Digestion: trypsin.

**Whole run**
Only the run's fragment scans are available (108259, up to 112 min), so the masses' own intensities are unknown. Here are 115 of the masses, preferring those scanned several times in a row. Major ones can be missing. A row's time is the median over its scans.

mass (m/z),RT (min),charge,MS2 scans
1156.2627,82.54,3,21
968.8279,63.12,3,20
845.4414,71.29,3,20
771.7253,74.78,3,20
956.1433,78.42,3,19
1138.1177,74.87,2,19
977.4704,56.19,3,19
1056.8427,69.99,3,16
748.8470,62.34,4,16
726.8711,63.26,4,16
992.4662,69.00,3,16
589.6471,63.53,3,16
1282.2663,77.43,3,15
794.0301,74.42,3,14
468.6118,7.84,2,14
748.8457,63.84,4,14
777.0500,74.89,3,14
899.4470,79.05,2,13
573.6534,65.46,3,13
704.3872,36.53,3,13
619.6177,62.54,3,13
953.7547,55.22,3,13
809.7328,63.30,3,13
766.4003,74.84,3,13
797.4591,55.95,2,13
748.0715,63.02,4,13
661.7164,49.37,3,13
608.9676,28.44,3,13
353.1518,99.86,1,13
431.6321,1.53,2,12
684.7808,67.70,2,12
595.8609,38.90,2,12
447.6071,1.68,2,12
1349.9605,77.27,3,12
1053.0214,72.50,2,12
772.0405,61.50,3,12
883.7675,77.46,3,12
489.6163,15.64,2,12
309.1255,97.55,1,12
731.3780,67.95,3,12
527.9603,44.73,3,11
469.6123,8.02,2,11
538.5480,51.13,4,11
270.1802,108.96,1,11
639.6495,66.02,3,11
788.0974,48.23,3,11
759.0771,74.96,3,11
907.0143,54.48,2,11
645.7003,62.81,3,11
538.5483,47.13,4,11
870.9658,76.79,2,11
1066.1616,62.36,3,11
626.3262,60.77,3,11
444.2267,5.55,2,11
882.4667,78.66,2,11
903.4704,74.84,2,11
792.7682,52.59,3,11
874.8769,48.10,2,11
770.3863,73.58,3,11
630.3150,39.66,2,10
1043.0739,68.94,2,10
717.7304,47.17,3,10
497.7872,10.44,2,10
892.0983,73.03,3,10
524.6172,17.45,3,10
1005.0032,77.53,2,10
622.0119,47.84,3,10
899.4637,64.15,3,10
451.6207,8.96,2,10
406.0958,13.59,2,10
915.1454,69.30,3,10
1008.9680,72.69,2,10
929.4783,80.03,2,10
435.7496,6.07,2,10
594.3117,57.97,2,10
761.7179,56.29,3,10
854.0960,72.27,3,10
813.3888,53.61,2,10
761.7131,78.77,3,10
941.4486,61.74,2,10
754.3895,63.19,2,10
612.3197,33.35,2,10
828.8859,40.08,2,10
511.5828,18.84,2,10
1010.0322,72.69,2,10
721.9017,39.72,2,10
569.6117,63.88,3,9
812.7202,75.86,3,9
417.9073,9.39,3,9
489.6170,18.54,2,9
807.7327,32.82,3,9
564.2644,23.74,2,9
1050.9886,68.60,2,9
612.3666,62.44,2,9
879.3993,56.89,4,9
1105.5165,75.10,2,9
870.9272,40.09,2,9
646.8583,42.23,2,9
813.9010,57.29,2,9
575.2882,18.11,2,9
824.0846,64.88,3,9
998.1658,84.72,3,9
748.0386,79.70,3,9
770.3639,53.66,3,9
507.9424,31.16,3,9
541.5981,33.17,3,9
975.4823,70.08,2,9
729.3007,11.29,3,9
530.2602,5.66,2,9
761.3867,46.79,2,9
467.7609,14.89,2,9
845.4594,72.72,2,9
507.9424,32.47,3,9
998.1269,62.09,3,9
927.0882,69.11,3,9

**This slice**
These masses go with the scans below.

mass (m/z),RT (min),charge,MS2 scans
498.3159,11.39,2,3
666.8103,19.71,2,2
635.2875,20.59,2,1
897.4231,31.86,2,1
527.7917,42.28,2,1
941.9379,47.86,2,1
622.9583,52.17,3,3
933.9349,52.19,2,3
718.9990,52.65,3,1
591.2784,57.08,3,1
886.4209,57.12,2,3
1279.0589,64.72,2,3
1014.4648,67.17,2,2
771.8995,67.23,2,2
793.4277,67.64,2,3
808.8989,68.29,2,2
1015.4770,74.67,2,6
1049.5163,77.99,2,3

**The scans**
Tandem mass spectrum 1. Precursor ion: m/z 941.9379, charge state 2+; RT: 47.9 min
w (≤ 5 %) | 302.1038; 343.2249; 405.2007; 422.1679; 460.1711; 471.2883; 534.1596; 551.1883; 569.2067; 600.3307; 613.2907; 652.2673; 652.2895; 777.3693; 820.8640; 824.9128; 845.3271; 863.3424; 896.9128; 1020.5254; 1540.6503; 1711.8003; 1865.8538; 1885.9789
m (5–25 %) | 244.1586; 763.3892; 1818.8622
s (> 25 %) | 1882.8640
Interpreted peaks: y4 (471.2883) | y5 +E (600.3307) | y6 +Y (763.3892) | y8 +EK (1020.5254) | y13 (1711.8003) | b4 (422.1679) | b5 +M[+15.9949] (569.2067) | b7 +FF (863.3424) | b12 (1540.6503) | b5-H2O (551.1883) | b6-CH4SO (652.2673) | b7-H2O (845.3271) | p (1882.8640)
Interpretation: GNYSM[+15.9949]FFEKYEQVPK
ID confidence: 0.90

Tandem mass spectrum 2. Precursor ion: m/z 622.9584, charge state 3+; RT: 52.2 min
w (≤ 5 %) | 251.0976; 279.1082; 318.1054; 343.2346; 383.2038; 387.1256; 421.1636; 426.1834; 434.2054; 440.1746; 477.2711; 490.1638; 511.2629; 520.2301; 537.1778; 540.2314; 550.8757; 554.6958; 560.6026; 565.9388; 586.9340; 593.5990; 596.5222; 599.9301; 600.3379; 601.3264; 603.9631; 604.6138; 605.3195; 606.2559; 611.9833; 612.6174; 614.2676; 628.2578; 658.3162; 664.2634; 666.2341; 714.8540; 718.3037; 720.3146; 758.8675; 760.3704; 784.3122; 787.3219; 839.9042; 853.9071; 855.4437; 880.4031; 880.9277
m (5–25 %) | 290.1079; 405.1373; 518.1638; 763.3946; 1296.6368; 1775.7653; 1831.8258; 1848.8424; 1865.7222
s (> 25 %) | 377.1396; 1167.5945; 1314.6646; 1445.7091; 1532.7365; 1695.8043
Against scan 1, the neutral mass is about 16.01 Da lighter. Recurring here: that scan's y5 and y6. Moved by the same mass: scan 1's y13 to 1695.8043.
Interpreted peaks: y3 +VPK (343.2346) | y5 +EQ (600.3379) | y6 +Y (763.3946) | y9 +FEK (1167.5945) | y10 +F (1314.6646) | y11 +M (1445.7091) | y12 +S (1532.7365) | y13 +Y (1695.8043) | y13³⁺ (565.9388) | y11-NH3²⁺ (714.8540) | b3-NH3 (318.1054) | b4-NH3 (405.1373) | internal-MFF (426.1834)
Interpretation: GNYSMFFEKYEQVPK
ID confidence: 0.99

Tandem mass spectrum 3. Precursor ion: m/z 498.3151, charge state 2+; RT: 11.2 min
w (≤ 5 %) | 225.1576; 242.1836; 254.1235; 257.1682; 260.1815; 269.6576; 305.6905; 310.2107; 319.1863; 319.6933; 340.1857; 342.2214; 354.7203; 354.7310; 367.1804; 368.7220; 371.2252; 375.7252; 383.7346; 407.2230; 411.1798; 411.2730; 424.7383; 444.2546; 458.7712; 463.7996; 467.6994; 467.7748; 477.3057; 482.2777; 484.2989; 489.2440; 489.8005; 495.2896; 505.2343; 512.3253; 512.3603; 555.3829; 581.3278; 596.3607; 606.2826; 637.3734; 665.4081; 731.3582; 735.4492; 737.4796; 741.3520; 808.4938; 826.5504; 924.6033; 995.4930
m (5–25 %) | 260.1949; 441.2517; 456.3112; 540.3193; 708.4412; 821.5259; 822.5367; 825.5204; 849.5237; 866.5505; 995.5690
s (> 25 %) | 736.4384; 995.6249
Interpreted peaks: y2 +LK (260.1949) | y4 +PV (456.3112) | y5 +V (555.3829) | y7 +NR (825.5204) | y8 +V (924.6033) | b4 (441.2517) | b5 +V (540.3193) | b6 +P (637.3734) | b6²⁺ (319.1863) | b7 +V (736.4384) | b7²⁺ (368.7220) | b8 +L (849.5237) | y2-H2O (242.1836) | y7-NH3 (808.4938) | a5 (512.3253) | a7 (708.4412) | a8 (821.5259) | p-NH3²⁺ (489.8005) | p (995.6249) | internal-PVL (310.2107) | a8 13C (822.5367)
Interpretation: AVNRVPVLK
ID confidence: 0.99

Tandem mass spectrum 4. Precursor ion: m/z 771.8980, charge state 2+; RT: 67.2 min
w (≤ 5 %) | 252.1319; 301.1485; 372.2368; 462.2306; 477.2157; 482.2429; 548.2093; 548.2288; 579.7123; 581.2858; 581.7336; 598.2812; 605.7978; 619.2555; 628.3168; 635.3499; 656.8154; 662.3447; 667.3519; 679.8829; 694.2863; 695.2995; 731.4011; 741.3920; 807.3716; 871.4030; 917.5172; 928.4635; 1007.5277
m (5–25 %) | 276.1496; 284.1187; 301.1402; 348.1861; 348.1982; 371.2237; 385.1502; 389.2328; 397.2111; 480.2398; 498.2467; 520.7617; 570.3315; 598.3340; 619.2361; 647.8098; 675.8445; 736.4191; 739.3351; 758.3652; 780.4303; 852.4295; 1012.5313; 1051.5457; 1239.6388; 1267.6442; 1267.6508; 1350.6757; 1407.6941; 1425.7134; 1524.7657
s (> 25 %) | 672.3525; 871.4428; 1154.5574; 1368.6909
Interpreted peaks: y3 +TGV (276.1496) | y4 +I (389.2328) | y7 +PAD (672.3525) | b3 +ALY (348.1861) | b5 +LH (598.3340) | b6 +C[+57.0215] (758.3652) | b7 +L (871.4428) | b10 +PAD (1154.5574) | b11 +I (1267.6508) | b12 +T (1368.6909) | b13 +G (1425.7134) | y4-H2O (371.2237) | b12-H2O (1350.6757) | b12-H2O²⁺ (675.8445) | b13-H2O (1407.6941)
Interpretation: ALYLHC[+57.0215]LPADITGV
ID confidence: 0.99

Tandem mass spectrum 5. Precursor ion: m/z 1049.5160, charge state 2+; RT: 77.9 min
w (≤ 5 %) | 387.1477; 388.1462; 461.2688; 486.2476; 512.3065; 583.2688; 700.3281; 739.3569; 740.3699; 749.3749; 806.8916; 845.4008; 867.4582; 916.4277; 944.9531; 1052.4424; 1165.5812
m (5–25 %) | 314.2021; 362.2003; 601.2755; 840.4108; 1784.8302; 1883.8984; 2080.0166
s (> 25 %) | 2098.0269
Interpreted peaks: y4 (362.2003) | y5 +V (461.2688) | y7 +DY (739.3569) | y8 +T (840.4108) | y14²⁺ (749.3749) | y15²⁺ +D (806.8916) | y17 +GD (1784.8302) | y18 +V (1883.8984) | b3 +TIV (314.2021) | b5 +GD (486.2476) | b6 +D (601.2755) | b8 +PF (845.4008) | b9 +A (916.4277) | y11-NH3 (1165.5812) | y14-H2O²⁺ (740.3699) | b6-H2O (583.2688) | p (2098.0269) | internal-VGDD (387.1477)
Interpretation: TIVGDDPFAQTITDYVSAGK
ID confidence: 0.99

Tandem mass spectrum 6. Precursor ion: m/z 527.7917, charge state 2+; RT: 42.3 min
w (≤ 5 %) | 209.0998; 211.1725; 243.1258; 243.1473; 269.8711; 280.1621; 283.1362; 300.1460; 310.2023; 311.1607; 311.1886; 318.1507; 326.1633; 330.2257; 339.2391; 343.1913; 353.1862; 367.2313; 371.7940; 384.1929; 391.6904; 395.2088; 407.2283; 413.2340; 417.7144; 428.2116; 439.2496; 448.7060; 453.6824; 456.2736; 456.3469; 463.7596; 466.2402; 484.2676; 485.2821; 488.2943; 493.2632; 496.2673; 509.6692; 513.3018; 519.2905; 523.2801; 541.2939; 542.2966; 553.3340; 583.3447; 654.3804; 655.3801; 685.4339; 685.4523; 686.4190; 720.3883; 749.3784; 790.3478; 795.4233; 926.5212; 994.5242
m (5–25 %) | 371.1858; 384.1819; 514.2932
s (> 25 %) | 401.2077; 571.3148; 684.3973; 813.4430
Interpreted peaks: y3 +PER (401.2077) | y4 +I (514.2932) | y5 +G (571.3148) | y6 +L (684.3973) | y7 +E (813.4430) | y7²⁺ (407.2283) | y8 +L (926.5212) | y8²⁺ (463.7596) | b4 (371.1858) | b5 +L (484.2676) | b6 +G (541.2939) | b7 +I (654.3804) | y3-NH3 (384.1929) | y7-H2O (795.4233) | b4-H2O (353.1862) | b6-H2O (523.2801) | a4 (343.1913) | a5 (456.2736) | a6 (513.3018) | p-NH3²⁺ (519.2905) | internal-GLEL (413.2340)
Interpretation: AGLELGIPER
ID confidence: 0.99

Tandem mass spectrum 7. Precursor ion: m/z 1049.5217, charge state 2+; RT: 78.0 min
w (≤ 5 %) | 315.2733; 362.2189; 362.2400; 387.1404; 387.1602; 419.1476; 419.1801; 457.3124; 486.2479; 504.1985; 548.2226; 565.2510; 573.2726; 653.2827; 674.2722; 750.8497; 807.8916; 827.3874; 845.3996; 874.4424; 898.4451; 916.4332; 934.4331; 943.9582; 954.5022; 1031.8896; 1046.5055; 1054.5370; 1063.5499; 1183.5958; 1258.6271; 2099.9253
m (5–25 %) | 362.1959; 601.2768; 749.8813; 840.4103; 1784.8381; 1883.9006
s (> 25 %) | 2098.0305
The same precursor as scan 5 and at about the same time. The peaks in common include that scan's b5, b6, b8, b9, y8, y17 and y18.
Interpreted peaks: y8 (840.4103) | y10 +TI (1054.5370) | y17 (1784.8381) | y18 +V (1883.9006) | b5 (486.2479) | b6 +D (601.2768) | b8 +PF (845.3996) | b9 +A (916.4332) | b12 +QTI (1258.6271) | b8-H2O (827.3874) | b9-H2O (898.4451) | p (2098.0305)
Interpretation: TIVGDDPFAQTITDYVSAGK
ID confidence: 0.90

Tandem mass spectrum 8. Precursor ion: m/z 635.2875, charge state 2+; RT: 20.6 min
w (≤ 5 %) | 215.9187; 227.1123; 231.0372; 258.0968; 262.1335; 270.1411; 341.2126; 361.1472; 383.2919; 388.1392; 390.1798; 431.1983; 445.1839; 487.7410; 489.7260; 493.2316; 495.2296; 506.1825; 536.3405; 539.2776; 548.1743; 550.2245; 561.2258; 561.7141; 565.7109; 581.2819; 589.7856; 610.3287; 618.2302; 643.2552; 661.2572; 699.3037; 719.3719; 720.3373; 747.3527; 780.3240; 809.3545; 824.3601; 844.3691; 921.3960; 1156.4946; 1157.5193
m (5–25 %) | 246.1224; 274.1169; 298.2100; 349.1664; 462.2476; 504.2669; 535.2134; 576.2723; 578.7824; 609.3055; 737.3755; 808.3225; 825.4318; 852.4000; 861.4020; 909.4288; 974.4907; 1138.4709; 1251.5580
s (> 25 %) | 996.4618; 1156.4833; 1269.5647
Interpreted peaks: y2 +DK (262.1335) | y3 +S (349.1664) | y4 +I (462.2476) | y6 +QF (737.3755) | y7 +D (852.4000) | y8 +G (909.4288) | y9 +S (996.4618) | y10 +C[+57.0215] (1156.4946) | b2 +IC[+57.0215] (274.1169) | b3 +S (361.1472) | b6 +GDQ (661.2572) | b7 +F (808.3225) | b8 +I (921.3960) | y6-H2O (719.3719) | y6-NH3 (720.3373) | y9-H2O²⁺ (489.7260) | y10-H2O (1138.4709) | b6-H2O (643.2552) | a2 (246.1224) | a7 (780.3240) | p (1269.5647) | internal-SGDQ (388.1392)
Interpretation: IC[+57.0215]SGDQFISDK
ID confidence: 0.99

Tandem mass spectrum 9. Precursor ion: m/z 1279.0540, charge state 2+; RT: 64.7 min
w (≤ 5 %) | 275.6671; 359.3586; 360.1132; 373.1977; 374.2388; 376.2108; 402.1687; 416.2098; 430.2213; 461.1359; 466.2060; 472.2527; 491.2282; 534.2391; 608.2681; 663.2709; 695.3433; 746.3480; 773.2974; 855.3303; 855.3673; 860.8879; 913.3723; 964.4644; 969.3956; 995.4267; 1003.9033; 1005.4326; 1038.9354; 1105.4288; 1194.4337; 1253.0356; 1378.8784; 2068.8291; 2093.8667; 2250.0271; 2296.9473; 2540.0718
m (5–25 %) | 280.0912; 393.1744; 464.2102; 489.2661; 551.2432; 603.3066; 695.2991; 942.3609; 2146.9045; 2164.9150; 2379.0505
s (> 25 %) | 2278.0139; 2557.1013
Interpreted peaks: y2 +TC[+57.0215] (280.0912) | y3 +I (393.1744) | y4 +A (464.2102) | y5 +S (551.2432) | y6 +G (608.2681) | y7 +S (695.2991) | y8 +C[+57.0215] (855.3303) | y9 +S (942.3609) | y10 +Y (1105.4288) | y18 (2068.8291) | y20 +LD (2296.9473) | b3 +FLL (374.2388) | b4 +D (489.2661) | b5 +N (603.3066) | b8 +PYT (964.4644) | b18 (2093.8667) | b19 +A (2164.9150) | b20 +I (2278.0139) | b21 +T (2379.0505) | b17-NH3²⁺ (995.4267) | b18-NH3²⁺ (1038.9354) | b19-H2O (2146.9045) | p (2557.1013)
Interpretation: FLLDNPYTHTYSYSC[+57.0215]SGSAITC[+57.0215]
ID confidence: 0.99

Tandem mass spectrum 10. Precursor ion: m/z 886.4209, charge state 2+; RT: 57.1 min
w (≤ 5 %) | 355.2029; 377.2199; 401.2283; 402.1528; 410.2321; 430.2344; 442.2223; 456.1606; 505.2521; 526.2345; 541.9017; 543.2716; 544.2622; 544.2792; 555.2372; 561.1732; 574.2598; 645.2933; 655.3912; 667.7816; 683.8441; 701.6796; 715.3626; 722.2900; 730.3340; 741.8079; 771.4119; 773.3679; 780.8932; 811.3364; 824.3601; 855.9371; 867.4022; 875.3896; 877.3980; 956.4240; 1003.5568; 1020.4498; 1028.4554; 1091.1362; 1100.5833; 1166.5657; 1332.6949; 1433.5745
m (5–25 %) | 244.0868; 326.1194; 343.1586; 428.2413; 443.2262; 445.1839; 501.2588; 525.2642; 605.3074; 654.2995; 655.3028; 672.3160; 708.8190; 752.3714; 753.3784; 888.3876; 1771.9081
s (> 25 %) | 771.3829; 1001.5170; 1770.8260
Interpreted peaks: y3 +MVK (377.2199) | y5 +PM (605.3074) | y6 +F (752.3714) | y7 +D (867.4022) | b4 (428.2413) | b9 (1020.4498) | b4-H2O (410.2321) | b5-NH3 (525.2642) | b6-NH3 (654.2995) | b8-NH3 (888.3876) | p-H2O²⁺ (877.3980)
Interpretation: DLKANEAYDFPMMVK
ID confidence: 0.90

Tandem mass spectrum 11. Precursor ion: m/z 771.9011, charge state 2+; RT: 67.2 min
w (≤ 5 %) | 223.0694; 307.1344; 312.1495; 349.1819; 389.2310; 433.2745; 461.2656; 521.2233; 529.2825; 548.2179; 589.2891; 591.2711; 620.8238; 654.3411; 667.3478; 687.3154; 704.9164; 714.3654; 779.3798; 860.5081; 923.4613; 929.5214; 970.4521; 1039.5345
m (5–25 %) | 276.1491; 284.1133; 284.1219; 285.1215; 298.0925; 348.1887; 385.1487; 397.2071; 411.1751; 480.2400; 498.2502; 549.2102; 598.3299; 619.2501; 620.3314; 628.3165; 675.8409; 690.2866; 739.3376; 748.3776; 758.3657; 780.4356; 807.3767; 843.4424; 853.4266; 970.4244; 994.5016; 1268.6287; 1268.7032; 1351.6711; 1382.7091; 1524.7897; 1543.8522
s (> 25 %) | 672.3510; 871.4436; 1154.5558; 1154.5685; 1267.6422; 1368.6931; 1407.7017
The same precursor as scan 4 and at about the same time. Recurring here: scan 4's b3, b5, b6, b7, b10, b11, b12 and y7.
Interpreted peaks: y7 (672.3510) | b3 +ALY (348.1887) | b5 +LH (598.3299) | b6 +C[+57.0215] (758.3657) | b7 +L (871.4436) | b9 +PA (1039.5345) | b10 +D (1154.5685) | b11 +I (1267.6422) | b12 +T (1368.6931) | y7-H2O (654.3411) | b7-H2O (853.4266) | b12-H2O²⁺ (675.8409) | b13-H2O (1407.7017) | internal-PAD (284.1219) | internal-HC[+57.0215] (298.0925) | internal-LPAD (397.2071) | internal-LHC[+57.0215] (411.1751) | internal-PADIT (498.2502)
Interpretation: ALYLHC[+57.0215]LPADITGV
ID confidence: 0.99

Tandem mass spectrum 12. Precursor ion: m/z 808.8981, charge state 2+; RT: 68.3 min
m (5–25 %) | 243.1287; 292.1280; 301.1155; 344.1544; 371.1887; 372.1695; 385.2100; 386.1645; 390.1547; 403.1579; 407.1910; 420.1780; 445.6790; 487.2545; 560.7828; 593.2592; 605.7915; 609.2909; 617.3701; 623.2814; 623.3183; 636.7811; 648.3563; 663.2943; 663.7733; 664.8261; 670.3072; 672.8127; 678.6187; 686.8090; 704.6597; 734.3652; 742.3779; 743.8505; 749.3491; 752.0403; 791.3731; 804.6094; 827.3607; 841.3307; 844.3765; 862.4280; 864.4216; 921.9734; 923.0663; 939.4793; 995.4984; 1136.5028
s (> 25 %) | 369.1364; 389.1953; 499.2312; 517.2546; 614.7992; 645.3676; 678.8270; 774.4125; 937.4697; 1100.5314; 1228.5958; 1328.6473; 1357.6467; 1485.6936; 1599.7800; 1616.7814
Interpreted peaks: y3 +QEI (389.1953) | y4 +Q (517.2546) | b5 (645.3676) | b6 +E (774.4125) | b7 +Y (937.4697) | b8 +Y (1100.5314) | b9 +Q (1228.5958) | b9²⁺ (614.7992) | b10²⁺ +Q (678.8270) | b11 +E (1485.6936) | y2-H2O (243.1287) | y3-H2O (371.1887) | y3-NH3 (372.1695) | y5-NH3 (663.2943) | y11-NH3²⁺ (743.8505) | b9-H2O²⁺ (605.7915) | b10-NH3²⁺ (670.3072) | a5 (617.3701) | p (1616.7814) | internal-YQ (292.1280) | internal-QQE (386.1645)
Interpretation: IRDFLEYYQQEI
ID confidence: 0.99

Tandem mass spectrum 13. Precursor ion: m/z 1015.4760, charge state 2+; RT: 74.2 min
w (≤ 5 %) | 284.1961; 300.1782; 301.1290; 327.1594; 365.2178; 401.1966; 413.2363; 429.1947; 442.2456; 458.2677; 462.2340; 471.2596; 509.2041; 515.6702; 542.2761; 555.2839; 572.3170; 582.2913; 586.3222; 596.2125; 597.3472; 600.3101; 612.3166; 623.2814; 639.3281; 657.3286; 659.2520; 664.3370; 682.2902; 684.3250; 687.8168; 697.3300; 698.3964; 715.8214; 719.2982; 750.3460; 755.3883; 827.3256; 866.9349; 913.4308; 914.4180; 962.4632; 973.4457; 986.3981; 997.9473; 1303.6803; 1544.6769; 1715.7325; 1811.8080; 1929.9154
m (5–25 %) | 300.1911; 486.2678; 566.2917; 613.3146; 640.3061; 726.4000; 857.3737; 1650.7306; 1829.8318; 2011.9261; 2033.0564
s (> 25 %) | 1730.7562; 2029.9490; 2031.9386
Interpreted peaks: y13²⁺ (715.8214) | y14 +N (1544.6769) | y15 +W (1730.7562) | y16 +V (1829.8318) | b3 +TVV (300.1911) | b4 +W (486.2678) | b5 +N (600.3101) | b6 +G (657.3286) | y15-NH3²⁺ (857.3737) | y16-H2O (1811.8080) | b6-NH3 (640.3061) | a5 (572.3170) | p (2029.9490)
Interpretation: TVVWNGPMGVFEMSNYAK
ID confidence: 0.90

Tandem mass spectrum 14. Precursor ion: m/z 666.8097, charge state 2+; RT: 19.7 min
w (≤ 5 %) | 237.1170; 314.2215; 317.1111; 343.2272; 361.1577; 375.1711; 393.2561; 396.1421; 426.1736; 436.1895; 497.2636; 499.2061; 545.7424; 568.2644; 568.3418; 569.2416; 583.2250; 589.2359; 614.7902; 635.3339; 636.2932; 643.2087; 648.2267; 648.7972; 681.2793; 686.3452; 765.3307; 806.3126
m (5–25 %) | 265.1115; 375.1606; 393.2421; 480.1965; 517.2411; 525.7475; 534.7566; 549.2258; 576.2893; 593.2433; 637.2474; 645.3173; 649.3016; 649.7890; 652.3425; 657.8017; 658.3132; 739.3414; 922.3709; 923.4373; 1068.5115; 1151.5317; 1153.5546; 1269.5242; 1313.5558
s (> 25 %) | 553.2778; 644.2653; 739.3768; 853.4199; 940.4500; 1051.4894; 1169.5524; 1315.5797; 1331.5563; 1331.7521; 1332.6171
Interpreted peaks: y3 +FVK (393.2421) | y4 +C[+57.0215] (553.2778) | y5 +V (652.3425) | y6 +S (739.3768) | y7 +N (853.4199) | y8 +S (940.4500) | y9 +Q (1068.5115) | y9²⁺ (534.7566) | y10 +T (1169.5524) | b6 (681.2793) | y9-NH3 (1051.4894) | y9-H2O²⁺ (525.7475) | y10-H2O (1151.5317) | b3-H2O (375.1606) | b8-H2O (922.3709) | p-H2O²⁺ (657.8017) | p (1332.6171)
Interpretation: YTQSNSVC[+57.0215]FVK
ID confidence: 0.99

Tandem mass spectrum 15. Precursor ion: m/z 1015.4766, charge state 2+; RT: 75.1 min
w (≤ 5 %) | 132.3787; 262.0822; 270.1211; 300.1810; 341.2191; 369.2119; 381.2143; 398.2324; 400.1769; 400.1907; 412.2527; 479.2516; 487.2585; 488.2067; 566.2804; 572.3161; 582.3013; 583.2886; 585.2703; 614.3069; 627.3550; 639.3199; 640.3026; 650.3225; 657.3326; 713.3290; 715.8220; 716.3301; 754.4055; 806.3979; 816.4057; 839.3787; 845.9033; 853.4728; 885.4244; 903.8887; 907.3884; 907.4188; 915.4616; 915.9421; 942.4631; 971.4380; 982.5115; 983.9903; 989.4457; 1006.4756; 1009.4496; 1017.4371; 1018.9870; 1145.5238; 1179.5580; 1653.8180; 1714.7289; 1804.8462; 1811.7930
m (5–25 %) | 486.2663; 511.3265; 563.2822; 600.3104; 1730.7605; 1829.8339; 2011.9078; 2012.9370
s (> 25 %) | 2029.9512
The same precursor as scan 13. Shared peaks include that scan's b4, b5, b6, y13²⁺, y15 and y16.
Interpreted peaks: y3 +YAK (381.2143) | y6 +MSN (713.3290) | y8 +FE (989.4457) | y10 +GV (1145.5238) | y13²⁺ +GPM (715.8220) | y15 +WN (1730.7605) | y16 +V (1829.8339) | b4 (486.2663) | b5 +N (600.3104) | b6 +G (657.3326) | b8 +PM (885.4244) | b9 +G (942.4631) | y8-H2O (971.4380) | y16-H2O (1811.7930) | b5-H2O (582.3013) | b5-NH3 (583.2886) | b6-H2O (639.3199) | b6-NH3 (640.3026) | a5 (572.3161) | p-H2O²⁺ (1006.4756) | p (2029.9512) | y13²⁺ 13C (716.3301)
Interpretation: TVVWNGPMGVFEMSNYAK
ID confidence: 0.99

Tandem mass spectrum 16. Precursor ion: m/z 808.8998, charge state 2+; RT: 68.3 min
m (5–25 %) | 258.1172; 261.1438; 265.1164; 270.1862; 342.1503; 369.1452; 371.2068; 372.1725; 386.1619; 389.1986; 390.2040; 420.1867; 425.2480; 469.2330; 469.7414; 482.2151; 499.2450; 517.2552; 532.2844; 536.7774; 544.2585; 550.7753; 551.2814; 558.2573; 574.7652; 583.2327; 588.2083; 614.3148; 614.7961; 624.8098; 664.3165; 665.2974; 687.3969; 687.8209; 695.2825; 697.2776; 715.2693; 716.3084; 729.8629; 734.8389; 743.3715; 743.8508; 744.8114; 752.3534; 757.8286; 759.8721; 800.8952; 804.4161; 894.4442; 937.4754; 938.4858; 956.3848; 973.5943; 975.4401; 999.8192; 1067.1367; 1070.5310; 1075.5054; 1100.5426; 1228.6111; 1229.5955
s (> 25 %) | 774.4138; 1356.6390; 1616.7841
Same precursor as scan 12 and at about the same time. Shared peaks include scan 12's b6, b7, b8, b9, b9²⁺, y3 and y4.
Interpreted peaks: y2 +EI (261.1438) | y3 +Q (389.1986) | y4 +Q (517.2552) | y11²⁺ (752.3534) | b4 (532.2844) | b6 +LE (774.4138) | b7 +Y (937.4754) | b8 +Y (1100.5426) | b8²⁺ (550.7753) | b9 +Q (1228.6111) | b9²⁺ (614.7961) | b10 +Q (1356.6390) | y3-NH3 (372.1725) | y4-H2O (499.2450) | y11-NH3²⁺ (743.8508) | b11-NH3²⁺ (734.8389) | p (1616.7841) | internal-YQQ (420.1867)
Interpretation: IRDFLEYYQQEI
ID confidence: 0.99

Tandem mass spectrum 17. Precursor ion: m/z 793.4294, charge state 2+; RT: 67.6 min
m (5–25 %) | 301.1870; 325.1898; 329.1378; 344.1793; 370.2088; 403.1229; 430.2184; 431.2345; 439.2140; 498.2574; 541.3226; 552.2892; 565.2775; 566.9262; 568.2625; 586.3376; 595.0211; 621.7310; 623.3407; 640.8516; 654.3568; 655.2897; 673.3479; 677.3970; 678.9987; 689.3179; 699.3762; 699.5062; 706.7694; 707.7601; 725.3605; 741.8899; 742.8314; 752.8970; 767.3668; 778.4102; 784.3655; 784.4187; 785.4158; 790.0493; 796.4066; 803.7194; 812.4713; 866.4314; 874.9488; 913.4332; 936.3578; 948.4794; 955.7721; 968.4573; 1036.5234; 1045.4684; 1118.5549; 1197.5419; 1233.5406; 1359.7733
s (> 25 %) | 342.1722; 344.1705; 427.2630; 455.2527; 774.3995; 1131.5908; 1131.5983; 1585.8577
Interpreted peaks: y3 +GPK (301.1870) | y7 (673.3479) | y8 +T (774.3995) | y11 +PFI (1131.5983) | b3 +NIN (342.1722) | b4 +L (455.2527) | b6 +PF (699.3762) | b7 +I (812.4713) | a4 (427.2630) | p-H2O²⁺ (784.4187) | p (1585.8577)
Interpretation: NINLPFITATAEGPK
ID confidence: 0.80
Other contenders: other (confidence 0.20)

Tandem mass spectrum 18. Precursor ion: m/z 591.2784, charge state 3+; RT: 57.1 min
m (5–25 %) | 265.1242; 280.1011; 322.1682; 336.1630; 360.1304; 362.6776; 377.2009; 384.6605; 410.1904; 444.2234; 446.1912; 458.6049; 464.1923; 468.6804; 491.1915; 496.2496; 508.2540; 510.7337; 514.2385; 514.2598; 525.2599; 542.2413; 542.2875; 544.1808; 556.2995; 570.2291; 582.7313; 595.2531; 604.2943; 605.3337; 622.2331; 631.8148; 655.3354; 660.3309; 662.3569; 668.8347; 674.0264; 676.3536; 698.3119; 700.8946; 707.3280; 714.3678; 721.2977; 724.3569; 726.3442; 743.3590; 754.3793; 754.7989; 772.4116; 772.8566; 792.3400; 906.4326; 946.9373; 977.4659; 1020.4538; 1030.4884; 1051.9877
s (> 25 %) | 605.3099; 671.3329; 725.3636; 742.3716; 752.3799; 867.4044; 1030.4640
The same neutral mass as scan 10, at another charge and at about the same time. The peaks in common include that scan's b9, y5, y6 and y7.
Interpreted peaks: y4 (508.2540) | y5 +P (605.3099) | y6 +F (752.3799) | y7 +D (867.4044) | y8 +Y (1030.4640) | b5 (542.2875) | b6 +E (671.3329) | b6²⁺ (336.1630) | b7 +A (742.3716) | b9 +YD (1020.4538) | b9²⁺ (510.7337) | b12²⁺ +FPM (698.3119) | y9-H2O²⁺ (542.2413) | b5-NH3 (525.2599) | b7-H2O (724.3569) | b7-H2O²⁺ (362.6776) | internal-DFPM (491.1915)
Interpretation: DLKANEAYDFPMMVK
ID confidence: 0.99

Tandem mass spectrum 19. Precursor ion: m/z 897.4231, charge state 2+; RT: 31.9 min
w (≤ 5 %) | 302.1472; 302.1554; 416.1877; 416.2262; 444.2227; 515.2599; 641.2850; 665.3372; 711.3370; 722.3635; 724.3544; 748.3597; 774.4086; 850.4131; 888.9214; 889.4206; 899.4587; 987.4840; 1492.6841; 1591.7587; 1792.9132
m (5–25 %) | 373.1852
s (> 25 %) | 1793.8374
Interpreted peaks: y5 (665.3372) | y6 +G (722.3635) | y7 +Q (850.4131) | y8 +H (987.4840) | y12²⁺ (711.3370) | y13 +A (1492.6841) | y14 +V (1591.7587) | b3 +AMV (302.1554) | b4 +A (373.1852) | b5 +A (444.2227) | b6 +A (515.2599) | a5 (416.2262) | p-NH3²⁺ (888.9214) | p (1793.8374) | p-NH3²⁺ 13C (889.4206)
Interpretation: AMVAAAYEHQGPVYMR
ID confidence: 0.99

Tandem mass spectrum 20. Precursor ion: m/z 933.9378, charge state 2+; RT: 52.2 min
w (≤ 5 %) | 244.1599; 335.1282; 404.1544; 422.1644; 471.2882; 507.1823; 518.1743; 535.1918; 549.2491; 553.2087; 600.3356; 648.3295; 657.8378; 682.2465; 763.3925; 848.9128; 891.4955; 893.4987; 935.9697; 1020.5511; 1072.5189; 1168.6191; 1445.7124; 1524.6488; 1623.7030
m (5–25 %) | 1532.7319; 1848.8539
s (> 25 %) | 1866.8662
The same neutral mass as scan 2, at another charge and at about the same time. The peaks in common include scan 2's y5, y6, y11 and y12.
Interpreted peaks: y4 (471.2882) | y5 +E (600.3356) | y6 +Y (763.3925) | y7 +K (891.4955) | y8 +E (1020.5511) | y10²⁺ +FF (657.8378) | y11 +M (1445.7124) | y12 +S (1532.7319) | b4 (422.1644) | b5 +M (553.2087) | b12 (1524.6488) | b13 +V (1623.7030) | b4-H2O (404.1544) | b5-H2O (535.1918) | p (1866.8662)
Interpretation: GNYSMFFEKYEQVPK
ID confidence: 0.99

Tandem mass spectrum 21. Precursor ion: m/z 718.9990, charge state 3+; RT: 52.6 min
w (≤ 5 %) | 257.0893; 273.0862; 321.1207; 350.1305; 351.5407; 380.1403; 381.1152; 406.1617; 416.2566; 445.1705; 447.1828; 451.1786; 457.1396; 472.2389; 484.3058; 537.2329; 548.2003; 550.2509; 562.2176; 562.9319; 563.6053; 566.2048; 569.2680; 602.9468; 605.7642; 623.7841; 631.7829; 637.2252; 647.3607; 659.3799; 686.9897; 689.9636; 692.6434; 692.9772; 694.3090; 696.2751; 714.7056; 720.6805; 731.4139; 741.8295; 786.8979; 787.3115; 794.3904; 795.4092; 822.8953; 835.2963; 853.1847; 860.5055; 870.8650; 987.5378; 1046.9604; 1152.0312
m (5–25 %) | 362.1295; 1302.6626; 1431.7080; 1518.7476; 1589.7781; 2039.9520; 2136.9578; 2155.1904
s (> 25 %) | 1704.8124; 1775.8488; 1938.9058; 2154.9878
Interpreted peaks: y4 (416.2566) | y6 +KD (659.3799) | y9 +EKA (987.5378) | y11 +WE (1302.6626) | y12 +E (1431.7080) | y13 +S (1518.7476) | y14 +A (1589.7781) | y15 +D (1704.8124) | y16 +A (1775.8488) | y17 +Y (1938.9058) | y18 +T (2039.9520) | b3 +DTY (380.1403) | b4 +A (451.1786) | b5 +D (566.2048) | b3-H2O (362.1295) | b5-H2O (548.2003) | b8-H2O (835.2963) | p (2154.9878) | internal-YAD (350.1305) | internal-EWE (445.1705)
Interpretation: DTYADASEWEEKAKDLAGR
ID confidence: 0.99

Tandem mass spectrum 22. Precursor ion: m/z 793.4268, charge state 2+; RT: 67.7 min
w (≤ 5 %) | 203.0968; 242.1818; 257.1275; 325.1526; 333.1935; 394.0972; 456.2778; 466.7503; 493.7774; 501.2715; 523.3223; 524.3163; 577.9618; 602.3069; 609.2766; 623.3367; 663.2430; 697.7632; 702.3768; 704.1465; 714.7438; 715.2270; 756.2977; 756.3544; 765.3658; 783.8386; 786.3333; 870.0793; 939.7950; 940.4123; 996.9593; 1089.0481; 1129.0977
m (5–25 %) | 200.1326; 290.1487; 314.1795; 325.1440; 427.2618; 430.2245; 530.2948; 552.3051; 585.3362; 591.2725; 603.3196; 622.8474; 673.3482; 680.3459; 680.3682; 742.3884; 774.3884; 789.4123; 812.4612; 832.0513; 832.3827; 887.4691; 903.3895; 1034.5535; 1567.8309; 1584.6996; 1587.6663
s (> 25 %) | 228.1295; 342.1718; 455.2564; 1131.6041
Interpreted peaks: y4 (430.2245) | y5 +A (501.2715) | y6 +T (602.3069) | y7 +A (673.3482) | y8 +T (774.3884) | y9 +I (887.4691) | y10 +F (1034.5535) | y11 +P (1131.6041) | y12²⁺ +L (622.8474) | b2 +NI (228.1295) | b3 +N (342.1718) | b4 +L (455.2564) | b5 +P (552.3051) | b7 +FI (812.4612) | b3-NH3 (325.1526) | a3 (314.1795) | a4 (427.2618) | a5 (524.3163) | internal-PFITA (530.2948)
Interpretation: NINLPFITATAEGPK
ID confidence: 0.99

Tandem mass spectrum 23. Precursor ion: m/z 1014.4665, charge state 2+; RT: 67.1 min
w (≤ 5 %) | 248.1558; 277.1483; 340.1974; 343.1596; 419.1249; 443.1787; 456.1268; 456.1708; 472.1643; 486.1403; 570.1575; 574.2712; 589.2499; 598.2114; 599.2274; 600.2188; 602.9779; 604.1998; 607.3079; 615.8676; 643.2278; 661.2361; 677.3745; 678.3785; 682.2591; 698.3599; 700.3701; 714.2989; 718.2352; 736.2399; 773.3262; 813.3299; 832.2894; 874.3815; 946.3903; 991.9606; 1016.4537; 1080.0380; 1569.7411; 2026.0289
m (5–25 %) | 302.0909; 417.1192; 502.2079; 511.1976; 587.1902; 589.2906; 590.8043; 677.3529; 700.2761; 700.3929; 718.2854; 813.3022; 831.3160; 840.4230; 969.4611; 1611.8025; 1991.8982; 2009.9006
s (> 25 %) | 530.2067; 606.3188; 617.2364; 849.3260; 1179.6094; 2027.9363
Interpreted peaks: y2 +TK (248.1558) | y5 +PNF (606.3188) | y6 +A (677.3529) | y7 +Y (840.4230) | y8 +E (969.4611) | y10 +PI (1179.6094) | y14 (1611.8025) | b4 (417.1192) | b5 +I (530.2067) | b6 +S (617.2364) | b7 +T (718.2854) | b8 +M (849.3260) | b9 +P (946.3903) | y5-NH3 (589.2906) | b6-H2O (599.2274) | b7-H2O (700.2761) | b8-H2O (831.3160) | a5 (502.2079)
Interpretation: DGEDISTMPIEYAPNFTK
ID confidence: 0.99

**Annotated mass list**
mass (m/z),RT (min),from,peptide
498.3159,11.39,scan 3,AVNRVPVLK
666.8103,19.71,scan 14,YTQSNSVC[+57.0215]FVK
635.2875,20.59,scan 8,IC[+57.0215]SGDQFISDK
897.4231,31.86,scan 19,AMVAAAYEHQGPVYMR
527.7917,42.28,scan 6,AGLELGIPER
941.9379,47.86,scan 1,GNYSM[+15.9949]FFEKYEQVPK
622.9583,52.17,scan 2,GNYSMFFEKYEQVPK
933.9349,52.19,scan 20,GNYSMFFEKYEQVPK
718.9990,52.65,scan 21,DTYADASEWEEKAKDLAGR
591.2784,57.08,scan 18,DLKANEAYDFPMMVK
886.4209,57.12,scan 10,DLKANEAYDFPMMVK
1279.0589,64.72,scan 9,FLLDNPYTHTYSYSC[+57.0215]SGSAITC[+57.0215]
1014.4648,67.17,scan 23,DGEDISTMPIEYAPNFTK
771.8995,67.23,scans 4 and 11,ALYLHC[+57.0215]LPADITGV
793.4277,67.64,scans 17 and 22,NINLPFITATAEGPK
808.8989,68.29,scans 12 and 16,IRDFLEYYQQEI
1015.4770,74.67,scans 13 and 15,TVVWNGPMGVFEMSNYAK
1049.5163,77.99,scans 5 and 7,TIVGDDPFAQTITDYVSAGK